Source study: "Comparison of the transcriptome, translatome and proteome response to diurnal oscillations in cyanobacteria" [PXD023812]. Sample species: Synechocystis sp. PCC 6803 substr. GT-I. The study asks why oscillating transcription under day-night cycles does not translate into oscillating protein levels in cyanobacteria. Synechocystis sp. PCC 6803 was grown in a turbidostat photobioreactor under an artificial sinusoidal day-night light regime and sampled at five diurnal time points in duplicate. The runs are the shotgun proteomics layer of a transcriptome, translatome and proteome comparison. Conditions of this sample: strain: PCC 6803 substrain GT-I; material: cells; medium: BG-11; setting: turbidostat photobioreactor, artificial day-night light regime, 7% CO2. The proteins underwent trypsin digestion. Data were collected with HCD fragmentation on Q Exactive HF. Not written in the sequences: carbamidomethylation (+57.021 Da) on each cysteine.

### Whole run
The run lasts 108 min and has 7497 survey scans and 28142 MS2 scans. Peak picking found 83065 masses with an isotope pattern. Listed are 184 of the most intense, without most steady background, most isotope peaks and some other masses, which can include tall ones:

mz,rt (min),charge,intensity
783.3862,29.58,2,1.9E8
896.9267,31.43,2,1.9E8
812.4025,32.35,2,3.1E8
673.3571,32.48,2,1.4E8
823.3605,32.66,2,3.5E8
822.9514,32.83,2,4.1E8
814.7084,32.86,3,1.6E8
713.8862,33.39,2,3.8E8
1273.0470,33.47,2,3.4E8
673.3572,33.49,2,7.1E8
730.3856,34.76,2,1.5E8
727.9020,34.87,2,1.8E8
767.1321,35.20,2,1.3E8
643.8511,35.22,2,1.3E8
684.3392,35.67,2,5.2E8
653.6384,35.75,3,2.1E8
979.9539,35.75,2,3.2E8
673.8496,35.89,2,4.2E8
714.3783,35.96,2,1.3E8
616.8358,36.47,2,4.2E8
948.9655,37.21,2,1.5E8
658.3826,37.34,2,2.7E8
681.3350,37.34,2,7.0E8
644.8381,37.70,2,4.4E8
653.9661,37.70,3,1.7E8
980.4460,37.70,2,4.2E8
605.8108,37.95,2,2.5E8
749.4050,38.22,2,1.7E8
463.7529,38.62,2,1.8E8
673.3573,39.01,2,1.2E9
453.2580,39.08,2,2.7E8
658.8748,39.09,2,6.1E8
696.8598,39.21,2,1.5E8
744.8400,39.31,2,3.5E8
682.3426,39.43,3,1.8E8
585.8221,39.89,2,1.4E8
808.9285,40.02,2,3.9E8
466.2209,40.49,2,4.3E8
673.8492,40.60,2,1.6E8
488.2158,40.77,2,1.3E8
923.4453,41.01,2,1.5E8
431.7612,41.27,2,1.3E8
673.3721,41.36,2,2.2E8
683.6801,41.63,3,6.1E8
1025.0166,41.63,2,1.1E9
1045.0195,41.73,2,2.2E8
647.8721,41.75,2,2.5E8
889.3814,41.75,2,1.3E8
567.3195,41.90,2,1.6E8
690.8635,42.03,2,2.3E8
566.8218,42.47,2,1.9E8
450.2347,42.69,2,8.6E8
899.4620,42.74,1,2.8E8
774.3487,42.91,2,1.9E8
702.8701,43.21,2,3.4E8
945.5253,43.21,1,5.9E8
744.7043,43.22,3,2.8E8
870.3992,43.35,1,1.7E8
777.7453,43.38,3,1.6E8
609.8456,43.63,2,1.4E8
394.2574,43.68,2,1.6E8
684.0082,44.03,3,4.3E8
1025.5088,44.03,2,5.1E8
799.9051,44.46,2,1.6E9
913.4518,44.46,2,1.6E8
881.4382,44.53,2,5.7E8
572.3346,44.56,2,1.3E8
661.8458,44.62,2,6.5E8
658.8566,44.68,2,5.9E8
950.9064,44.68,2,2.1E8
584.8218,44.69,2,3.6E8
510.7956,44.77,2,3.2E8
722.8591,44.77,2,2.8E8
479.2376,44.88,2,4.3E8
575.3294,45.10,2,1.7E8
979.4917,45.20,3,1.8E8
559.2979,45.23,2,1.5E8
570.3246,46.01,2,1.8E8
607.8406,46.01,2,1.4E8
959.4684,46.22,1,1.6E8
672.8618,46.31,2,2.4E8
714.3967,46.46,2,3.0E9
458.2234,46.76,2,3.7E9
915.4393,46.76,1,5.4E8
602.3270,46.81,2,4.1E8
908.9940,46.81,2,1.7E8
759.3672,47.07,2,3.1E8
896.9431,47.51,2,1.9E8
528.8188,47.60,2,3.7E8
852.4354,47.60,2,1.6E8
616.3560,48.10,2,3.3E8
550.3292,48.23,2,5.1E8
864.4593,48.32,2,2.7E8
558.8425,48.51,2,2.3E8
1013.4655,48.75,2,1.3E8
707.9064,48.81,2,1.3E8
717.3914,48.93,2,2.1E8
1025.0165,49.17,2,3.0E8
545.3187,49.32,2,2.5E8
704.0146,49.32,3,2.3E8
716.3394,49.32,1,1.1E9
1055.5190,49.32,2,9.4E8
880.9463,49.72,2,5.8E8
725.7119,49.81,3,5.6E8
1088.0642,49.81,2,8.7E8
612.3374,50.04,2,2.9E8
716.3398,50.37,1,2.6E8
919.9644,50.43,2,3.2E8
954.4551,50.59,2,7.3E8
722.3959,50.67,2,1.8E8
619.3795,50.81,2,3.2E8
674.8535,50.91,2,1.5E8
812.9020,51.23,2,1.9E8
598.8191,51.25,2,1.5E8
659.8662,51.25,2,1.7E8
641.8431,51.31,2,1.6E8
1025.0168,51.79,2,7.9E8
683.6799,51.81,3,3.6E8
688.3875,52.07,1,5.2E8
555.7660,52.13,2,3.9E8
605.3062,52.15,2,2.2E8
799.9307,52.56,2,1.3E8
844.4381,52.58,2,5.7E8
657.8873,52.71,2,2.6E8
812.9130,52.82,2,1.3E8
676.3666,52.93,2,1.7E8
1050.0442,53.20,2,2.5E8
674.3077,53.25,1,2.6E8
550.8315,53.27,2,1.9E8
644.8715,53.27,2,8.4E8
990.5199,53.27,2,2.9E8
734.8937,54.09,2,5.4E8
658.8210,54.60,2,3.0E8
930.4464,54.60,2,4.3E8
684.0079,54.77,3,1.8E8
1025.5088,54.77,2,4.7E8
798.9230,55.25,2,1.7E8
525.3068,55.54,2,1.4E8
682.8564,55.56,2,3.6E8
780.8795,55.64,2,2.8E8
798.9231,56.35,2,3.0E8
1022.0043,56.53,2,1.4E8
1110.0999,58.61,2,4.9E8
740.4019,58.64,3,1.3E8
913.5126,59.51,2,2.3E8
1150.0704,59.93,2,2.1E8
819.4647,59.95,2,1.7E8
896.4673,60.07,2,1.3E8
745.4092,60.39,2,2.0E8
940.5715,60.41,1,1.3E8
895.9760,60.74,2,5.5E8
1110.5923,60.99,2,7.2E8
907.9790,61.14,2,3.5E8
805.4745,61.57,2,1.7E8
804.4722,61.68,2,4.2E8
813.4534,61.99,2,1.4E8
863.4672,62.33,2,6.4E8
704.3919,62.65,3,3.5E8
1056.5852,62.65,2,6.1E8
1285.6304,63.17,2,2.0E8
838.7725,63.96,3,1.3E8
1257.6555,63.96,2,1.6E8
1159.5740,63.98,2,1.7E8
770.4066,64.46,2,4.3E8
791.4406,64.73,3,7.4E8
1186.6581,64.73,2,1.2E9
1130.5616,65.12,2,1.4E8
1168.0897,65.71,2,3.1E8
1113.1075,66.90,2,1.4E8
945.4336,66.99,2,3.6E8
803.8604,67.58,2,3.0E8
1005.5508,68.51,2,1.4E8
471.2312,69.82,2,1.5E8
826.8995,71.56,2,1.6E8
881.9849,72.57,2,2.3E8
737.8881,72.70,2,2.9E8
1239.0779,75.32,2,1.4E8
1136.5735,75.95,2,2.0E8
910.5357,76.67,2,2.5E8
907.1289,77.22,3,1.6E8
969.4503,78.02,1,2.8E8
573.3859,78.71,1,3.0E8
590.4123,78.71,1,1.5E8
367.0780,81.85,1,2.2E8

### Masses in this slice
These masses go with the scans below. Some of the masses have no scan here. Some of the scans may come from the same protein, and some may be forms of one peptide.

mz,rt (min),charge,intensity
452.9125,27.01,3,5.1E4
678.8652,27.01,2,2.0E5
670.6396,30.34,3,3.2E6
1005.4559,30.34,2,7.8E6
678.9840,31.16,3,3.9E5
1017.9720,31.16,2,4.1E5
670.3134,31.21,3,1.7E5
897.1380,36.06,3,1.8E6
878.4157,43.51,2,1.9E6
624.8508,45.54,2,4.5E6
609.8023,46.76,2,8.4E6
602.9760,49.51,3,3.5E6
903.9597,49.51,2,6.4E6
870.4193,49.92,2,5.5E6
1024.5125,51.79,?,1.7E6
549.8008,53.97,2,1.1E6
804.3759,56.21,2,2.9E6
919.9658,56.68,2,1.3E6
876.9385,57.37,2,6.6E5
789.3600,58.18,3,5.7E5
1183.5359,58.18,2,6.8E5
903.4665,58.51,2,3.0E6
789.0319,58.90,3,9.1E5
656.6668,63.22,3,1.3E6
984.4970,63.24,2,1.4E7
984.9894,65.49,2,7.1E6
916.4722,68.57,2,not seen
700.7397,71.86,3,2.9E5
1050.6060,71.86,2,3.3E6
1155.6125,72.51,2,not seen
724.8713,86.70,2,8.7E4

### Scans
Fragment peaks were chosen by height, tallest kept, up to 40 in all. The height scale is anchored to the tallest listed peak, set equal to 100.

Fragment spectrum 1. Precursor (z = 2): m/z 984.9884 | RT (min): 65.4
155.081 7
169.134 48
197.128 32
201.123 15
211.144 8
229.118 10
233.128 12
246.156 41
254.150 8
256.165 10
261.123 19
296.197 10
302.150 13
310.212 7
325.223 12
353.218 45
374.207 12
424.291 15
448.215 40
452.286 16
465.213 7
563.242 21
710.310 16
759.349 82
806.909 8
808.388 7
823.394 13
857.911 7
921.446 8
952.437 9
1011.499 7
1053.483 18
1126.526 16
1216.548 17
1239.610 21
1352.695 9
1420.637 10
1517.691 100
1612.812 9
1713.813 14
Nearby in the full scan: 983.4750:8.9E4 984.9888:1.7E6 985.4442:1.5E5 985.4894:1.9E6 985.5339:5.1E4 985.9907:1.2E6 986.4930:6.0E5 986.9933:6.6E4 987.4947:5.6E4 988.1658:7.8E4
Best candidate: VGVPVPGFYTELFN[+0.9840]SDAR
Estimated probability: 99%
Protein: 1,4-alpha-glucan branching enzyme GlgB (glgB, P52981)
Peak identities: 1517.691 y13 | 759.349 y13 2+ | 169.134 internal VP-CO | 353.218 b4 | 246.156 y2 | 448.215 y4 | 197.128 internal VP | 563.242 y5 | 1053.483 y9 | 1216.548 y10 | 710.310 y6 | 452.286 b5 | 424.291 a5 | 1713.813 y15 | 823.394 y7 | 302.150 internal PGF | 325.223 a4 | 256.165 b3 | 1420.637 y12 | 296.197 internal VPV | 952.437 y8 | 254.150 internal GVP | 155.081 internal PG | 465.213 internal PGFY

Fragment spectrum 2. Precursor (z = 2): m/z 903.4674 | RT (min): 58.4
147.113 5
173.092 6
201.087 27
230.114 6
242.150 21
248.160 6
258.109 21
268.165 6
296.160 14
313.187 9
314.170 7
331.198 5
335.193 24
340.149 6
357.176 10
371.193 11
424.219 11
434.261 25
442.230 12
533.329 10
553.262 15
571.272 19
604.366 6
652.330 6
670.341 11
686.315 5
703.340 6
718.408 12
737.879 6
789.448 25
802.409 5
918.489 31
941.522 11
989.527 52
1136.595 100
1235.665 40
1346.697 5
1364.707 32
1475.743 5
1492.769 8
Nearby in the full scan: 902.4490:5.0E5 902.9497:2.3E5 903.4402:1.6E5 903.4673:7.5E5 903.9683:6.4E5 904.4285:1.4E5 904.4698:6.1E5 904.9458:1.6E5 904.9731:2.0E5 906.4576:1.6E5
Best candidate: EALQEVFAEANAVVSTK
Estimated probability: 99%
Protein: RNA-binding protein (slr0193, Q55765)
Peak identities: 1136.595 y11 | 989.527 y10 | 1235.665 y12 | 1364.707 y13 | 918.489 y9 | 201.087 b2 | 789.448 y8 | 434.261 y4 | 335.193 y3 | 242.150 internal LQ | 258.109 internal QE | 571.272 b5 | 553.262 b5-H2O | 296.160 b3-H2O | 718.408 y7 | 442.230 b4 | 424.219 b4-H2O | 371.193 internal LQE | 670.341 b6 | 533.329 y5 | 357.176 internal QEV | 313.187 internal ALQ | 1492.769 y14 | 314.170 b3 | 604.366 y6 | 230.114 internal QE-CO | 173.092 a2 | 652.330 b6-H2O | 737.879 y14-H2O 2+ | 248.160 y2 | 147.113 y1 | 1346.697 y13-H2O | 1475.743 y14-NH3

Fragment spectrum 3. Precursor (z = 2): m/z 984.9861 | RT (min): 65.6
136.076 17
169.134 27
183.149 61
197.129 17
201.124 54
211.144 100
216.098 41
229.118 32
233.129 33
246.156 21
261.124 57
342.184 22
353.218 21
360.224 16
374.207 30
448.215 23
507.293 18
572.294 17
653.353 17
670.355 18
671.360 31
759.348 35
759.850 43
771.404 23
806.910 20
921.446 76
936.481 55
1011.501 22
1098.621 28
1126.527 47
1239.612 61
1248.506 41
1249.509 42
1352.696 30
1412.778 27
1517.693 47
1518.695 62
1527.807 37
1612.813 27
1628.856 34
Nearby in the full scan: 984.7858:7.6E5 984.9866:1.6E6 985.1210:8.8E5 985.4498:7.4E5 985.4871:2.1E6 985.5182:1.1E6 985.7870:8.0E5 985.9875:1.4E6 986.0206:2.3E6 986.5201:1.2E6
Same precursor as scan 1 and at about the same time. Recurring here: scan 1's b4, y2, y4, y13 and y13 2+.
Best candidate: VGVPVPGFYTELFN[+0.9840]SDAR
Estimated probability: 50%
Protein: 1,4-alpha-glucan branching enzyme GlgB (glgB, P52981), if the peptide is right
Peak identities: 1518.695 y13 13C | 1517.693 y13 | 759.850 y13 2+ 13C | 759.348 y13 2+ | 448.215 y4 | 353.218 b4 | 246.156 y2 | 136.076 imm Y

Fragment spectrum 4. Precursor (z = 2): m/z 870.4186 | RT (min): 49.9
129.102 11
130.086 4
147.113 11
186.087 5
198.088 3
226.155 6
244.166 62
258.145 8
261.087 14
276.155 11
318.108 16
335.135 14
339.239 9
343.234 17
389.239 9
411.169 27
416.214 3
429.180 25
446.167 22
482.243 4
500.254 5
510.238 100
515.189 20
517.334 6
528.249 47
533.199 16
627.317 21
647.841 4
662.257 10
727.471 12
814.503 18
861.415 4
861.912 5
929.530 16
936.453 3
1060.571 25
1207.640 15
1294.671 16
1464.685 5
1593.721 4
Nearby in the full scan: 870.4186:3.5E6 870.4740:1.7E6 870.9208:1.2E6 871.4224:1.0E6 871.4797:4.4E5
Best candidate: YN[-17.0265]GQSFMDSPLKIEK
Estimated probability: 70%
Protein: RNA-binding protein (slr0193, Q55765), if the peptide is right
Peak identities: 1060.571 y9 | 446.167 b4 | 515.189 b5-H2O | 814.503 y7 | 929.530 y8 | 1294.671 y11 | 533.199 b5 | 318.108 b3 | 1207.640 y10 | 261.087 b2 | 727.471 y6 | 129.102 y1-H2O | 276.155 y2 | 147.113 y1 | 662.257 b6-H2O | 339.239 internal PLK | 389.239 y3 | 258.145 y2-H2O | 517.334 y4 | 861.912 parent-NH3 2+ | 186.087 internal GQ | 1464.685 b13 | 130.086 y1-NH3 | 647.841 y11 2+ | 861.415 parent-H2O 2+ | 1593.721 b14

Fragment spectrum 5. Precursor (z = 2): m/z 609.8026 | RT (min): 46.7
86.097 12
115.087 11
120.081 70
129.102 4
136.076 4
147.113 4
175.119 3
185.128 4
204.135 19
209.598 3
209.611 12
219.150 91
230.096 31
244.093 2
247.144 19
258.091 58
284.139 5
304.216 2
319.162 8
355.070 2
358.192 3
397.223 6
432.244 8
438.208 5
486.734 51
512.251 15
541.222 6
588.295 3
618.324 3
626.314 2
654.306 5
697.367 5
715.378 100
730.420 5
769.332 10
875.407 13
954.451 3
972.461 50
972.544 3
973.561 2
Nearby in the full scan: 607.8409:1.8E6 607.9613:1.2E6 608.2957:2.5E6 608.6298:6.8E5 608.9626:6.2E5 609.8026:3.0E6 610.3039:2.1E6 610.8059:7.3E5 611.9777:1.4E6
Best candidate: FVPCPWLDGK
Estimated probability: 99%
Protein: Peptidyl-prolyl cis-trans isomerase slr1251 (slr1251, P73789)
Peak identities: 715.378 y6 | 219.150 a2 | 120.081 imm F | 258.091 internal PC | 486.734 y8 2+ | 972.461 y8 | 230.096 internal PC-CO | 204.135 y2 | 247.144 b2 | 512.251 internal PWLD | 875.407 y7 | 86.097 imm L/I | 769.332 internal PCPWLD | 432.244 y4 | 319.162 y3 | 541.222 internal PCPW | 397.223 internal PWL | 438.208 y7 2+ | 654.306 internal PCPWL | 284.139 internal PW | 697.367 y6-H2O | 129.102 y1-H2O | 147.113 y1 | 358.192 y6 2+ | 618.324 y5 | 954.451 y8-H2O

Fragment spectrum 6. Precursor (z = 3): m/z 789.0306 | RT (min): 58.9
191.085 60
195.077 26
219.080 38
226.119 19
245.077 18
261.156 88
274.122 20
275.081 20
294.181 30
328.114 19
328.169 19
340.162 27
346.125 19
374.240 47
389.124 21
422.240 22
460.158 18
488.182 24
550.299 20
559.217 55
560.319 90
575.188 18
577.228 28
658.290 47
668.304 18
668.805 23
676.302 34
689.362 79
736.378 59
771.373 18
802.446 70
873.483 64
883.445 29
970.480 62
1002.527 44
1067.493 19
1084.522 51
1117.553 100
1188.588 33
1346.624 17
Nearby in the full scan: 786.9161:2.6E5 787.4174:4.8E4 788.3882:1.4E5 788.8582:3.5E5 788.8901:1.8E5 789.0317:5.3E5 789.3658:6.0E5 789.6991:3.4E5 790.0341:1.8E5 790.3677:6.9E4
Best candidate: SMGTEAVICNNADEALEWLNK
Estimated probability: 99%
Protein: CheY subfamily (sll1292, P73175)
Peak identities: 1117.553 y9 | 560.319 y4 | 261.156 y2 | 689.362 y5 | 802.446 y6 | 873.483 y7 | 191.085 a2 | 559.217 b6-H2O | 374.240 y3 | 658.290 b7-H2O | 1002.527 y8 | 219.080 b2 | 676.302 b7 | 1188.588 y10 | 577.228 b6 | 488.182 b5-H2O | 389.124 internal CNN | 274.122 internal IC | 275.081 internal CN | 771.373 b8-H2O | 460.158 internal CNNA | 245.077 internal DE

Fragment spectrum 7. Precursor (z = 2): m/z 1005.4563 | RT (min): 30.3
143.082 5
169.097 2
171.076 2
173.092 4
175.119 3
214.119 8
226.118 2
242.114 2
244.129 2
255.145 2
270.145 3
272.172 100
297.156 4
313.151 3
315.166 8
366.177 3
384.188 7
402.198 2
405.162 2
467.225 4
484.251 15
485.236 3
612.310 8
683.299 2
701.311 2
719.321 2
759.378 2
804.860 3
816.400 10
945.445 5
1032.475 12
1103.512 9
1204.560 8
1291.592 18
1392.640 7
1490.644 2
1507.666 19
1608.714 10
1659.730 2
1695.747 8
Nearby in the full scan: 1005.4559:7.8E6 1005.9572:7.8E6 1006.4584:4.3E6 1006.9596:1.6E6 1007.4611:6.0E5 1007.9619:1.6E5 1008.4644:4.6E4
Best candidate: AAATSTN[+0.9840]TSTASEGFQPDPR
Estimated probability: 99%
Protein: RNA-binding protein (slr0193, Q55765)
Peak identities: 272.172 y2 | 1507.666 y14 | 1291.592 y12 | 484.251 y4 | 1032.475 y9 | 1608.714 y15 | 816.400 y7 | 1103.512 y10 | 1695.747 y16 | 315.166 b4 | 214.119 b3 | 1204.560 y11 | 612.310 y5 | 384.188 b5-H2O | 1392.640 y13 | 143.082 b2 | 945.445 y8 | 467.225 y4-NH3 | 297.156 b4-H2O | 173.092 internal AT | 175.119 y1 | 485.236 b6-H2O | 804.860 y15 2+ | 701.311 b8-H2O | 226.118 internal QP | 1490.644 y14-NH3 | 244.129 internal AAT | 759.378 y6 | 402.198 b5 | 405.162 internal TSTN[+0.9840] | 719.321 b8 | 255.145 y2-NH3

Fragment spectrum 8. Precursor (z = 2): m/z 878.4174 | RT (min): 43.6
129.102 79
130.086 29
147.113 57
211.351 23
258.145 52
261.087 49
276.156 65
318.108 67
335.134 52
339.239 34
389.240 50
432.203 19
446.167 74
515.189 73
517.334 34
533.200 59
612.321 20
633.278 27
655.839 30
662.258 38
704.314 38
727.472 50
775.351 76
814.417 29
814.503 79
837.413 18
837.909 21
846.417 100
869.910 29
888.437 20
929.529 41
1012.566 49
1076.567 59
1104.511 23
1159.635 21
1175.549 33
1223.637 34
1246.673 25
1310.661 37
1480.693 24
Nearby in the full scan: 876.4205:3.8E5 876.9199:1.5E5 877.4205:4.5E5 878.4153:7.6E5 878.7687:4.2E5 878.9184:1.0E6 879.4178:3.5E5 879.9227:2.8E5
Best candidate: YN[-17.0265]GQSFM[+15.9949]DSPLKIEK
Estimated probability: 70%
Protein: RNA-binding protein (slr0193, Q55765), if the peptide is right
Peak identities: 846.417 parent-CH4SO 2+ | 129.102 y1-H2O | 814.503 y7 | 446.167 b4 | 515.189 b5-H2O | 318.108 b3 | 276.156 y2 | 1076.567 y9 | 533.200 b5 | 147.113 y1 | 258.145 y2-H2O | 389.240 y3 | 727.472 y6 | 1012.566 y9-CH4SO | 261.087 b2 | 929.529 y8 | 662.258 b6-H2O | 1310.661 y11 | 517.334 y4 | 1223.637 y10 | 339.239 internal PLK | 655.839 y11 2+ | 130.086 y1-NH3 | 869.910 parent-NH3 2+ | 1246.673 y11-CH4SO | 1159.635 y10-CH4SO | 612.321 y10 2+

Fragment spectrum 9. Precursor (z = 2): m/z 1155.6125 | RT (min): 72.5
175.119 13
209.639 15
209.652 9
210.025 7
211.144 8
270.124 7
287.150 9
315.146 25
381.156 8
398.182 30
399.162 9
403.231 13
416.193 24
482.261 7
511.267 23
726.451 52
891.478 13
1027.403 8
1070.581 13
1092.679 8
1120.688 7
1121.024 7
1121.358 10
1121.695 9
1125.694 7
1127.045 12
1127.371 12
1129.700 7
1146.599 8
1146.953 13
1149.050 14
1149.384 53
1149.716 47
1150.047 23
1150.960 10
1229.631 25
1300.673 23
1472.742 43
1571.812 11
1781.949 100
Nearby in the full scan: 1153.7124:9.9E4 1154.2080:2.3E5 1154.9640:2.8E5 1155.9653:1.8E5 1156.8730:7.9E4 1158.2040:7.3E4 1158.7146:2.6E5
Best candidate: QWTIPLVGDMVTQDPLIIDR
Estimated probability: 99%
Protein: Slr2053 protein (slr2053, P73096)
Peak identities: 1781.949 y16 | 726.451 y6 | 1472.742 y13 | 398.182 b3-H2O | 315.146 b2 | 416.193 b3 | 511.267 b4-H2O | 1070.581 y9 | 403.231 y3 | 891.478 y16 2+ | 175.119 y1 | 1571.812 y14 | 399.162 b3-NH3 | 287.150 a2 | 1146.599 parent-H2O 2+ | 211.144 internal IP | 482.261 internal PLVGD

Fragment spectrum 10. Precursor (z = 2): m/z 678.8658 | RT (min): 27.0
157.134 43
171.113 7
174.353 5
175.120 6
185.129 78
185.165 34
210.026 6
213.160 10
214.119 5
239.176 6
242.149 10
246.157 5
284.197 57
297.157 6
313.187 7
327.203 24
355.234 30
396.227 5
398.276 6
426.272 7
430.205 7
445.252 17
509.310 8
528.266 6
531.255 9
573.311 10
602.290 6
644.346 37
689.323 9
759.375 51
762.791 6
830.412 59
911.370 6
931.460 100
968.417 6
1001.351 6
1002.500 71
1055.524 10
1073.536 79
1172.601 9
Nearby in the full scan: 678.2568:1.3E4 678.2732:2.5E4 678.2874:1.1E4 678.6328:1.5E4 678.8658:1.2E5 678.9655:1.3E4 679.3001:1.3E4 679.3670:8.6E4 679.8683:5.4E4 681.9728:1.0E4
Best candidate: ALVAATADAQAQAR
Estimated probability: 99%
Protein: Slr0431 protein (slr0431, Q55113)
Peak identities: 931.460 y9 | 1073.536 y11 | 185.129 b2 | 1002.500 y10 | 830.412 y8 | 284.197 b3 | 759.375 y7 | 157.134 a2 | 644.346 y6 | 185.165 internal LV-CO | 355.234 b4 | 445.252 y4 | 573.311 y5 | 213.160 internal LV | 242.149 internal VAA | 1055.524 y11-H2O | 1172.601 y12 | 509.310 b6-H2O | 171.113 internal VA | 426.272 b5 | 175.120 y1 | 528.266 y11-H2O 2+ | 398.276 a5 | 246.157 y2

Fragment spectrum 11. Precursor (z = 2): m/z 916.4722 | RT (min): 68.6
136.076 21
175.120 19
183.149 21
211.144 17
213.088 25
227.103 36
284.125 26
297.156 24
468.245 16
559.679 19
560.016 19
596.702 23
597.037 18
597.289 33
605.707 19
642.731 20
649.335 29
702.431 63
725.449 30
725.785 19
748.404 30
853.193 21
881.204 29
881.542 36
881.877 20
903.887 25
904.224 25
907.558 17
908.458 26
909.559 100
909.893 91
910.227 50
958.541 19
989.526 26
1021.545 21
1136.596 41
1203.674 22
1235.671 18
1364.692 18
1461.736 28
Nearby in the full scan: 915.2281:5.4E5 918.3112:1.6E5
Best candidate: [+26.0157]-EALQEVFAEANAVVSTK
Estimated probability: 40%
Protein: RNA-binding protein (slr0193, Q55765), if the peptide is right
Peak identities: 1136.596 y11 | 227.103 b2 | 597.289 b5 | 989.526 y10 | 1235.671 y12 | 468.245 b4

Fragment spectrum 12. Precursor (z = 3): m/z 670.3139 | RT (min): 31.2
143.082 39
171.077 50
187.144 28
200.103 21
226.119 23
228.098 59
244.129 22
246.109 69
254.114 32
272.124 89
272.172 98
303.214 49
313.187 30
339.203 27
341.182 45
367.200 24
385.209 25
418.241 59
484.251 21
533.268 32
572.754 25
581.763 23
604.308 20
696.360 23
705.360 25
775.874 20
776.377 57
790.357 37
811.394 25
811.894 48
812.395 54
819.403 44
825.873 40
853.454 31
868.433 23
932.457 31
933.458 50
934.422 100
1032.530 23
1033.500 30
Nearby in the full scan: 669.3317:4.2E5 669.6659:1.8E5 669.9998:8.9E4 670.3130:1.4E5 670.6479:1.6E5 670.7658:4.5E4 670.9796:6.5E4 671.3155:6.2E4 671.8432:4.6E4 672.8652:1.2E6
Against scan 7, this peptide measures about 0.98 Da lighter. Shared peaks include scan 7's b2, y2 and y4.
Best candidate: AAATSTNTSTASEGFQPDPR
Estimated probability: 60%
Protein: RNA-binding protein (slr0193, Q55765), if the peptide is right
Peak identities: 272.172 y2 | 143.082 b2 | 484.251 y4

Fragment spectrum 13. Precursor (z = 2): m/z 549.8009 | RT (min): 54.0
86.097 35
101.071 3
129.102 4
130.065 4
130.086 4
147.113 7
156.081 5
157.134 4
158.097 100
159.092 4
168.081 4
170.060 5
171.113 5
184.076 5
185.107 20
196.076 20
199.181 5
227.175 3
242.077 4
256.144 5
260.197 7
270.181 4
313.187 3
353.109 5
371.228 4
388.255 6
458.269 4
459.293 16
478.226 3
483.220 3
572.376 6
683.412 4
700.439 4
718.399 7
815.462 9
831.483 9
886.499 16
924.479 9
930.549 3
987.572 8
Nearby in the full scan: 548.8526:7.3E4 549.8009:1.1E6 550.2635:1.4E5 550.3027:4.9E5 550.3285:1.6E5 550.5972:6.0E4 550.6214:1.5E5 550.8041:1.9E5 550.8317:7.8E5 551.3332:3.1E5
Best candidate: [+26.0157]-WADQLAQLK
Estimated probability: 85%
Protein: RNA-binding protein (slr0193, Q55765)
Peak identities: 86.097 imm L/I | 185.107 a1 | 459.293 y4 | 886.499 y8 | 815.462 y7 | 147.113 y1 | 260.197 y2 | 388.255 y3 | 572.376 y5 | 256.144 a2 | 371.228 y3-NH3 | 159.092 imm W | 683.412 y6-NH3 | 129.102 y1-H2O | 130.086 y1-NH3 | 700.439 y6 | 101.071 imm Q | 313.187 internal QLA

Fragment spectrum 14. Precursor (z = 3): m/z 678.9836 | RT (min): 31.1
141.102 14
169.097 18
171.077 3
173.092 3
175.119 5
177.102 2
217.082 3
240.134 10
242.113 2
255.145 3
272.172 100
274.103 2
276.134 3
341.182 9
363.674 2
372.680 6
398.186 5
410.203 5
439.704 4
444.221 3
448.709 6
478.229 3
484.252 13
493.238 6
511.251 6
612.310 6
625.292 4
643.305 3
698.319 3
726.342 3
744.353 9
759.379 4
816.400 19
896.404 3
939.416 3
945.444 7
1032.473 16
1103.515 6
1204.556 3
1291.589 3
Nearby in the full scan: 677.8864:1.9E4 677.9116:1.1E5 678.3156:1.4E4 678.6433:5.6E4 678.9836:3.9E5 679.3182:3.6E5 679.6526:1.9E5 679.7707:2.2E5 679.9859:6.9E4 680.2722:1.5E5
Relative to scan 7, the neutral mass is about 25.03 Da heavier. Recurring here: scan 7's y5, y6, y7, y8, y9, y10, y11 and y12. Moved by the same mass: that scan's b8 to 744.353.
Best candidate: [+26.0157]-AAATSTNTSTASEGFQPDPR
Estimated probability: 85%
Protein: RNA-binding protein (slr0193, Q55765)
Peak identities: 272.172 y2 | 816.400 y7 | 169.097 b2 | 1032.473 y9 | 141.102 a2 | 484.252 y4 | 240.134 b3 | 744.353 b8 | 341.182 b4 | 945.444 y8 | 1103.515 y10 | 612.310 y5 | 511.251 b6-H2O | 410.203 b5-H2O | 175.119 y1 | 759.379 y6 | 625.292 b7-H2O | 1204.556 y11 | 276.134 internal FQ | 643.305 b7 | 255.145 y2-NH3 | 726.342 b8-H2O | 217.082 internal SE | 1291.589 y12 | 173.092 internal AT | 274.103 internal SEG

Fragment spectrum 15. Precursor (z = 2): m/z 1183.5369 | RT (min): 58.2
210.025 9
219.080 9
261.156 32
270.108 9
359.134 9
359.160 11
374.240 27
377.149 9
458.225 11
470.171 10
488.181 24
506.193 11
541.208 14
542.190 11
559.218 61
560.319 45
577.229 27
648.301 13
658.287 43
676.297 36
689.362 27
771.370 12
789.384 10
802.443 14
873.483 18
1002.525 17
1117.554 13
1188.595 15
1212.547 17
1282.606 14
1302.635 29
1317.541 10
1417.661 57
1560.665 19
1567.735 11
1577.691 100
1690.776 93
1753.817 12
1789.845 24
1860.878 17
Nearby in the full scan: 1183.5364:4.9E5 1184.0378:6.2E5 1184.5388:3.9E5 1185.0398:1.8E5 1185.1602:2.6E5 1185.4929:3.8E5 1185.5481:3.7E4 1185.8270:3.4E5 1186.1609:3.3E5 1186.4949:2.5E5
Against scan 6, the neutral mass is about 0.99 Da heavier. Recurring here: scan 6's y3, y4, y5, y6, y7, y8, y9 and y10.
Best candidate: SMGTEAVICN[+0.9840]NADEALEWLNK
Estimated probability: 90%
Other candidates: SMGTEAVICNN[+0.9840]ADEALEWLNK (10%)
Too few site-determining ions to place the modification firmly.
Protein: CheY subfamily (sll1292, P73175)
Peak identities for the leading candidate: 1577.691 y13 | 1690.776 y14 | 559.218 b6-H2O | 1417.661 y12 | 560.319 y4 | 658.287 b7-H2O | 676.297 b7 | 261.156 y2 | 1302.635 y11 | 689.362 y5 | 374.240 y3 | 577.229 b6 | 1789.845 y15 | 488.181 b5-H2O | 1560.665 y13-NH3 | 873.483 y7 | 1860.878 y16 | 1002.525 y8 | 1188.595 y10 | 802.443 y6 | 1117.554 y9 | 648.301 a7 | 771.370 b8-H2O | 506.193 b5 | 789.384 b8 | 219.080 b2 | 377.149 b4

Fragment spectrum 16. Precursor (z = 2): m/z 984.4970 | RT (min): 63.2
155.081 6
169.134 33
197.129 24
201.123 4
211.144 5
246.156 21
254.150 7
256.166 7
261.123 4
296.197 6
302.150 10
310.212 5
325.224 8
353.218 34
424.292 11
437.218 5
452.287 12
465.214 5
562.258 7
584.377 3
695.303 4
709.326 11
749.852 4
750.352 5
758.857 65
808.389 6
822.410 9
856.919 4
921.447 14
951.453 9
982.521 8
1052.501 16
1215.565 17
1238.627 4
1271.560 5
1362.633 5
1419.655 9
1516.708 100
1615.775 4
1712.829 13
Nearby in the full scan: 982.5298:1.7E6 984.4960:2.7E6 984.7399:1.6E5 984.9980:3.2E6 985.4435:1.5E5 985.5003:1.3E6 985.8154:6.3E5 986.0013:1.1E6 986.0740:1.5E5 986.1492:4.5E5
Compared with scan 1, the neutral mass is about 0.98 Da lighter. Recurring here: scan 1's b3, b4, b5 and y2. Shifted by that mass: scan 1's y5 to 562.258, y6 to 709.326, y7 to 822.410, y8 to 951.453, y9 to 1052.501.
Best candidate: VGVPVPGFYTELFNSDAR
Estimated probability: 99%
Protein: 1,4-alpha-glucan branching enzyme GlgB (glgB, P52981)
Peak identities: 1516.708 y13 | 758.857 y13 2+ | 353.218 b4 | 169.134 internal VP-CO | 197.129 internal VP | 246.156 y2 | 1215.565 y10 | 1052.501 y9 | 1712.829 y15 | 452.287 b5 | 709.326 y6 | 424.292 a5 | 302.150 internal PGF | 951.453 y8 | 822.410 y7 | 1419.655 y12 | 325.224 a4 | 562.258 y5 | 254.150 internal GVP | 256.166 b3 | 808.389 y14 2+ | 296.197 internal VPV | 155.081 internal PG | 750.352 y13-H2O 2+ 13C | 1362.633 y11 | 465.214 internal PGFY | 749.852 y13-H2O 2+ | 1615.775 y14 | 856.919 y15 2+ | 695.303 internal PGFYTE

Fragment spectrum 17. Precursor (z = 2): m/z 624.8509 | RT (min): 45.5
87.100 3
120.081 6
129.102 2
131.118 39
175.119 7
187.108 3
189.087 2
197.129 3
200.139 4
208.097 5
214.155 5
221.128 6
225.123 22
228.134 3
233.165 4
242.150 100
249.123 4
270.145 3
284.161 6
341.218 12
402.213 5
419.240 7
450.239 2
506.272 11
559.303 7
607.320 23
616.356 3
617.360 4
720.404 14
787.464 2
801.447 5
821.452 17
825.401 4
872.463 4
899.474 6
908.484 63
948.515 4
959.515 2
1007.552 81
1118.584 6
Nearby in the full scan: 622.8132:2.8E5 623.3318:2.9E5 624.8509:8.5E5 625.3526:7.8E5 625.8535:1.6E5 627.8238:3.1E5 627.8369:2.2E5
Best candidate: LQVSTLTSPFR
Estimated probability: 99%
Protein: Slr0280 protein (slr0280, P74396)
Peak identities: 242.150 b2 | 1007.552 y9 | 908.484 y8 | 607.320 y5 | 225.123 b2-NH3 | 821.452 y7 | 720.404 y6 | 341.218 b3 | 506.272 y4 | 559.303 y10-H2O 2+ | 175.119 y1 | 419.240 y3 | 120.081 imm F | 1118.584 y10-NH3 | 402.213 y3-NH3 | 214.155 a2 | 200.139 internal QV-CO | 187.108 internal VS | 228.134 internal QV | 189.087 internal ST

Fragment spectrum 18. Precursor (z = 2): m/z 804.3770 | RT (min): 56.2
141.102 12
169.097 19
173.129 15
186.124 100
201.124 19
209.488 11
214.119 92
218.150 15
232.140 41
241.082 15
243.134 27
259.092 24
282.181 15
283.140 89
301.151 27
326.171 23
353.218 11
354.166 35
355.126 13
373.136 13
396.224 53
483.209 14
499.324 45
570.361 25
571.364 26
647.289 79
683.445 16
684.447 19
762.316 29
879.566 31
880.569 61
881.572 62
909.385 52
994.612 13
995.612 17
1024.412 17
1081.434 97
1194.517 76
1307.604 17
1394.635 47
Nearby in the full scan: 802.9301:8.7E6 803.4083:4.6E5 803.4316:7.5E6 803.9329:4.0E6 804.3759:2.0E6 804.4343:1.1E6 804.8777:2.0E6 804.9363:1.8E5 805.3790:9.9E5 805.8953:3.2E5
Best candidate: NVSILGDFN[+0.9840]NWDGR
Estimated probability: 98%
Protein: 1,4-alpha-glucan branching enzyme GlgB (glgB, P52981)
Peak identities: 186.124 a2 | 1081.434 y9 | 214.119 b2 | 283.140 b3-H2O | 647.289 y5 | 1194.517 y10 | 396.224 b4-H2O | 909.385 y7 | 1394.635 y12 | 232.140 y2 | 762.316 y6 | 301.151 b3 | 201.124 internal SI | 1307.604 y11 | 1024.412 y8 | 173.129 internal SI-CO

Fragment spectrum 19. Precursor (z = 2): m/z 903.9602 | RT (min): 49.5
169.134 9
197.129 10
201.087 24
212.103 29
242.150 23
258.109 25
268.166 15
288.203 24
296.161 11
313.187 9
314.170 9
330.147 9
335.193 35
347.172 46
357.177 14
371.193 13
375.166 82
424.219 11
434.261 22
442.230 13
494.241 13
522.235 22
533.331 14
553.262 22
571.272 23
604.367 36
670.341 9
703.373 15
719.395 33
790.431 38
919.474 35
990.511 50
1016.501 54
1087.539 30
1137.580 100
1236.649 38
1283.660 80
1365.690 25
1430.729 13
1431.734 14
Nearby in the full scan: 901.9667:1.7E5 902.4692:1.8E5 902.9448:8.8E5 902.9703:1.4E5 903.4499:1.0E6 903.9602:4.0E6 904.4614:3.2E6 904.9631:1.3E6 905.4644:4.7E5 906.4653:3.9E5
Compared with scan 2, the neutral mass is about 0.99 Da heavier. Shared peaks include that scan's b3, b4, b5, b6, y3, y4, y5 and y6. Moved by the same mass: scan 2's y7 to 719.395, y8 to 790.431, y9 to 919.474, y10 to 990.511, y11 to 1137.580.
Best candidate: EALQEVFAEAN[+0.9840]AVVSTK
Estimated probability: 99%
Protein: RNA-binding protein (slr0193, Q55765)
Peak identities: 1137.580 y11 | 990.511 y10 | 1236.649 y12 | 790.431 y8 | 604.367 y6 | 919.474 y9 | 335.193 y3 | 719.395 y7 | 1365.690 y13 | 258.109 internal QE | 201.087 b2 | 242.150 internal LQ | 571.272 b5 | 434.261 y4 | 553.262 b5-H2O | 533.331 y5 | 357.177 internal QEV | 371.193 internal LQE | 442.230 b4 | 296.161 b3-H2O | 424.219 b4-H2O | 314.170 b3 | 313.187 internal ALQ | 670.341 b6

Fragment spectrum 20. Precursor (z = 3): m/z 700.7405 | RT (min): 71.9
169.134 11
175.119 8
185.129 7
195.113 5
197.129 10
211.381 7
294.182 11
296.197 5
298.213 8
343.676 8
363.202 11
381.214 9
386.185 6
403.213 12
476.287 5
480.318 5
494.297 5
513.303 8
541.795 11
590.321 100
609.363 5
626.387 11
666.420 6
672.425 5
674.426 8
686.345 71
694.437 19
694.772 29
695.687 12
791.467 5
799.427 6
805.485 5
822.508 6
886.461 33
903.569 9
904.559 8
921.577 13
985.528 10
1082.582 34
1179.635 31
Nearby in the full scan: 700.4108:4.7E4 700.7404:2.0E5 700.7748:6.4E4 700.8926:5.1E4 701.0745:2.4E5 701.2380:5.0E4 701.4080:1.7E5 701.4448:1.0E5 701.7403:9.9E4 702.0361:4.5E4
Best candidate: LAILNTPVVPPVSLPWPMR
Estimated probability: 99%
Protein: Slr2053 protein (slr2053, P73096)
Peak identities: 590.321 y10 2+ | 686.345 y5 | 1082.582 y9 | 886.461 y7 | 1179.635 y10 | 921.577 b9 | 403.213 y3 | 626.387 b6 | 541.795 y9 2+ | 294.182 internal VPP | 169.134 internal PV-CO | 197.129 internal PV | 985.528 y8 | 903.569 b9-H2O | 381.214 internal PPVS | 298.213 b3 | 904.559 b9-NH3 | 343.676 y5 2+ | 175.119 y1 | 185.129 b2 | 386.185 y3-NH3 | 799.427 y6 | 822.508 b8 | 805.485 b8-NH3 | 195.113 internal PP | 494.297 internal PPVSL | 609.363 b6-NH3 | 296.197 internal PVV

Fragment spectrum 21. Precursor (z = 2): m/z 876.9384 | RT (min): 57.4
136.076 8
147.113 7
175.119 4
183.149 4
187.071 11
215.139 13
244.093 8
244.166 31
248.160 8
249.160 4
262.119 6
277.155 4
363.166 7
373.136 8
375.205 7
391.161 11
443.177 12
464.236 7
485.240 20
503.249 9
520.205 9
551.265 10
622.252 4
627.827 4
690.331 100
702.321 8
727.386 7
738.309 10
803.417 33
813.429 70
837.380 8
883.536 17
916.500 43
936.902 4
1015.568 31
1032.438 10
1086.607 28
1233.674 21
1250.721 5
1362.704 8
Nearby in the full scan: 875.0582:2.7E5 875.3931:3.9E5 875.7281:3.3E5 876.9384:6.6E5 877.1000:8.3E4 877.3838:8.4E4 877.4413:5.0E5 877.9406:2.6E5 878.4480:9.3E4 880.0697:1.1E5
Best candidate: FGGEEFAVLLPETDTK
Estimated probability: 99%
Protein: Slr0829 protein (slr0829, Q55414)
Peak identities: 690.331 y6 | 916.500 y8 | 803.417 y7 | 1015.568 y9 | 1086.607 y10 | 1233.674 y11 | 443.177 internal PETD | 187.071 internal GE | 391.161 b4 | 738.309 b7 | 520.205 b5 | 244.093 internal GGE | 373.136 internal GGEE | 1362.704 y12 | 837.380 b8 | 248.160 y2 | 464.236 y4 | 363.166 a4 | 147.113 y1 | 262.119 b3

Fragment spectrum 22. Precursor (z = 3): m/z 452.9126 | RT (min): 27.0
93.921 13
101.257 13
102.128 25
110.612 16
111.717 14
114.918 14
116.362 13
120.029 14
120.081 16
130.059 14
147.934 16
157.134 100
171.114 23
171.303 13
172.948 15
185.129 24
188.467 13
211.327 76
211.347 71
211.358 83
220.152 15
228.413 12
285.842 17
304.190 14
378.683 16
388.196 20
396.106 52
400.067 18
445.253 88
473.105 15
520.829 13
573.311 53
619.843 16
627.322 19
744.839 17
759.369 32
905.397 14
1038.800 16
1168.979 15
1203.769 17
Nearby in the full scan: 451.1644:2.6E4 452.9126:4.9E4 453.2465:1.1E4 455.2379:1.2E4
The same neutral mass as scan 10, at another charge and at about the same time. Recurring here: scan 10's b2, y4, y5 and y7.
Best candidate: ALVAATADAQAQAR
Estimated probability: 90%
Protein: Slr0431 protein (slr0431, Q55113)
Peak identities: 157.134 a2 | 445.253 y4 | 573.311 y5 | 759.369 y7 | 185.129 b2 | 627.322 y6-NH3

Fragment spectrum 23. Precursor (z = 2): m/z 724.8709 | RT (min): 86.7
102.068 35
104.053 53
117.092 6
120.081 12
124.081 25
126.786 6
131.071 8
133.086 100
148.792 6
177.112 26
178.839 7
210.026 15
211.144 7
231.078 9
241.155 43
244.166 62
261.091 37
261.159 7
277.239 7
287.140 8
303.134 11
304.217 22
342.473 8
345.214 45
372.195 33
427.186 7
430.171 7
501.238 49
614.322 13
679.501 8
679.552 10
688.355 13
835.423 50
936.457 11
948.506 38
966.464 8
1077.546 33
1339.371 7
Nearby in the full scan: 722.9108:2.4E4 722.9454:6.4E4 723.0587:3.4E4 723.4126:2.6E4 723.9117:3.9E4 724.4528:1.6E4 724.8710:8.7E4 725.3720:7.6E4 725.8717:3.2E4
Best candidate: [+27.9949]-IVMELFDEVTPK
Estimated probability: 90%
Protein: Peptidyl-prolyl cis-trans isomerase slr1251 (slr1251, P73789)
Peak identities: 244.166 y2 | 104.053 imm M | 835.423 y7 | 501.238 b4 | 345.214 y3 | 241.155 b2 | 948.506 y8 | 261.091 internal ME | 372.195 b3 | 1077.546 y9 | 614.322 b5 | 688.355 y6 | 120.081 imm F | 261.159 internal LF

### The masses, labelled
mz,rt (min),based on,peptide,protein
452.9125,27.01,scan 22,ALVAATADAQAQAR,Slr0431 protein (Q55113)
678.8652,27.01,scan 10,ALVAATADAQAQAR,Slr0431 protein (Q55113)
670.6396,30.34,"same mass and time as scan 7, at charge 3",AAATSTN[+0.9840]TSTASEGFQPDPR,RNA-binding protein (Q55765)
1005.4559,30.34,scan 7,AAATSTN[+0.9840]TSTASEGFQPDPR,RNA-binding protein (Q55765)
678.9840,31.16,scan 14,[+26.0157]-AAATSTNTSTASEGFQPDPR,RNA-binding protein (Q55765)
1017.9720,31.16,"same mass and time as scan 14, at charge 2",[+26.0157]-AAATSTNTSTASEGFQPDPR,RNA-binding protein (Q55765)
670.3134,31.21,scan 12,AAATSTNTSTASEGFQPDPR (uncertain),"RNA-binding protein (Q55765), if the peptide is right"
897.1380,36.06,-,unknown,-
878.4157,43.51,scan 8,YN[-17.0265]GQSFM[+15.9949]DSPLKIEK (uncertain),"RNA-binding protein (Q55765), if the peptide is right"
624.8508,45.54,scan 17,LQVSTLTSPFR,Slr0280 protein (P74396)
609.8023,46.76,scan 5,FVPCPWLDGK,slr1251
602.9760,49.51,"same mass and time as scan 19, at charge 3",EALQEVFAEAN[+0.9840]AVVSTK,RNA-binding protein (Q55765)
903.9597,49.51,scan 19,EALQEVFAEAN[+0.9840]AVVSTK,RNA-binding protein (Q55765)
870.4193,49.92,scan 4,YN[-17.0265]GQSFMDSPLKIEK (uncertain),"RNA-binding protein (Q55765), if the peptide is right"
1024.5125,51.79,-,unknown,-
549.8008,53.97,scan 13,[+26.0157]-WADQLAQLK,RNA-binding protein (Q55765)
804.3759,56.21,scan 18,NVSILGDFN[+0.9840]NWDGR,glgB
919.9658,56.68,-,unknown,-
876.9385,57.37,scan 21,FGGEEFAVLLPETDTK,Slr0829 protein (Q55414)
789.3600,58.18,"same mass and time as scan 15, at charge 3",SMGTEAVICN[+0.9840]NADEALEWLNK (site uncertain),CheY subfamily (P73175)
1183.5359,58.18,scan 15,SMGTEAVICN[+0.9840]NADEALEWLNK (site uncertain),CheY subfamily (P73175)
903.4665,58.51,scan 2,EALQEVFAEANAVVSTK,RNA-binding protein (Q55765)
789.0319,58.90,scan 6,SMGTEAVICNNADEALEWLNK,CheY subfamily (P73175)
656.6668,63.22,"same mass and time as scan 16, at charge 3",VGVPVPGFYTELFNSDAR,glgB
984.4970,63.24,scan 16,VGVPVPGFYTELFNSDAR,glgB
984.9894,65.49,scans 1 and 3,VGVPVPGFYTELFN[+0.9840]SDAR,glgB
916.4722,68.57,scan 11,[+26.0157]-EALQEVFAEANAVVSTK (only a guess),"RNA-binding protein (Q55765), if the peptide is right"
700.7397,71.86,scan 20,LAILNTPVVPPVSLPWPMR,Slr2053 protein (P73096)
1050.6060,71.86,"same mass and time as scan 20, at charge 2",LAILNTPVVPPVSLPWPMR,Slr2053 protein (P73096)
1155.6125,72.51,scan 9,QWTIPLVGDMVTQDPLIIDR,Slr2053 protein (P73096)
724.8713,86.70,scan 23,[+27.9949]-IVMELFDEVTPK,slr1251

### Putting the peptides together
- Scans 1, 16 and 18: 2 peptides of 1,4-alpha-glucan branching enzyme GlgB (glgB, P52981). These scans cover residues 153-166 and 694-711 of its 770 residues. Scan 3 may belong here too.
- Scans 2, 7, 13, 14 and 19: 3 peptides of RNA-binding protein (slr0193, Q55765). These scans cover residues 18-34 and 116-144 of its 151 residues. Scans 4, 8, 11 and 12 may belong here too.
- Scans 5 and 23: 2 peptides of Peptidyl-prolyl cis-trans isomerase slr1251 (slr1251, P73789). These scans cover residues 19-30 and 122-131 of its 171 residues.
- Scans 9 and 20: 2 peptides of Slr2053 protein (slr2053, P73096). These scans cover residues 126-164 of its 283 residues.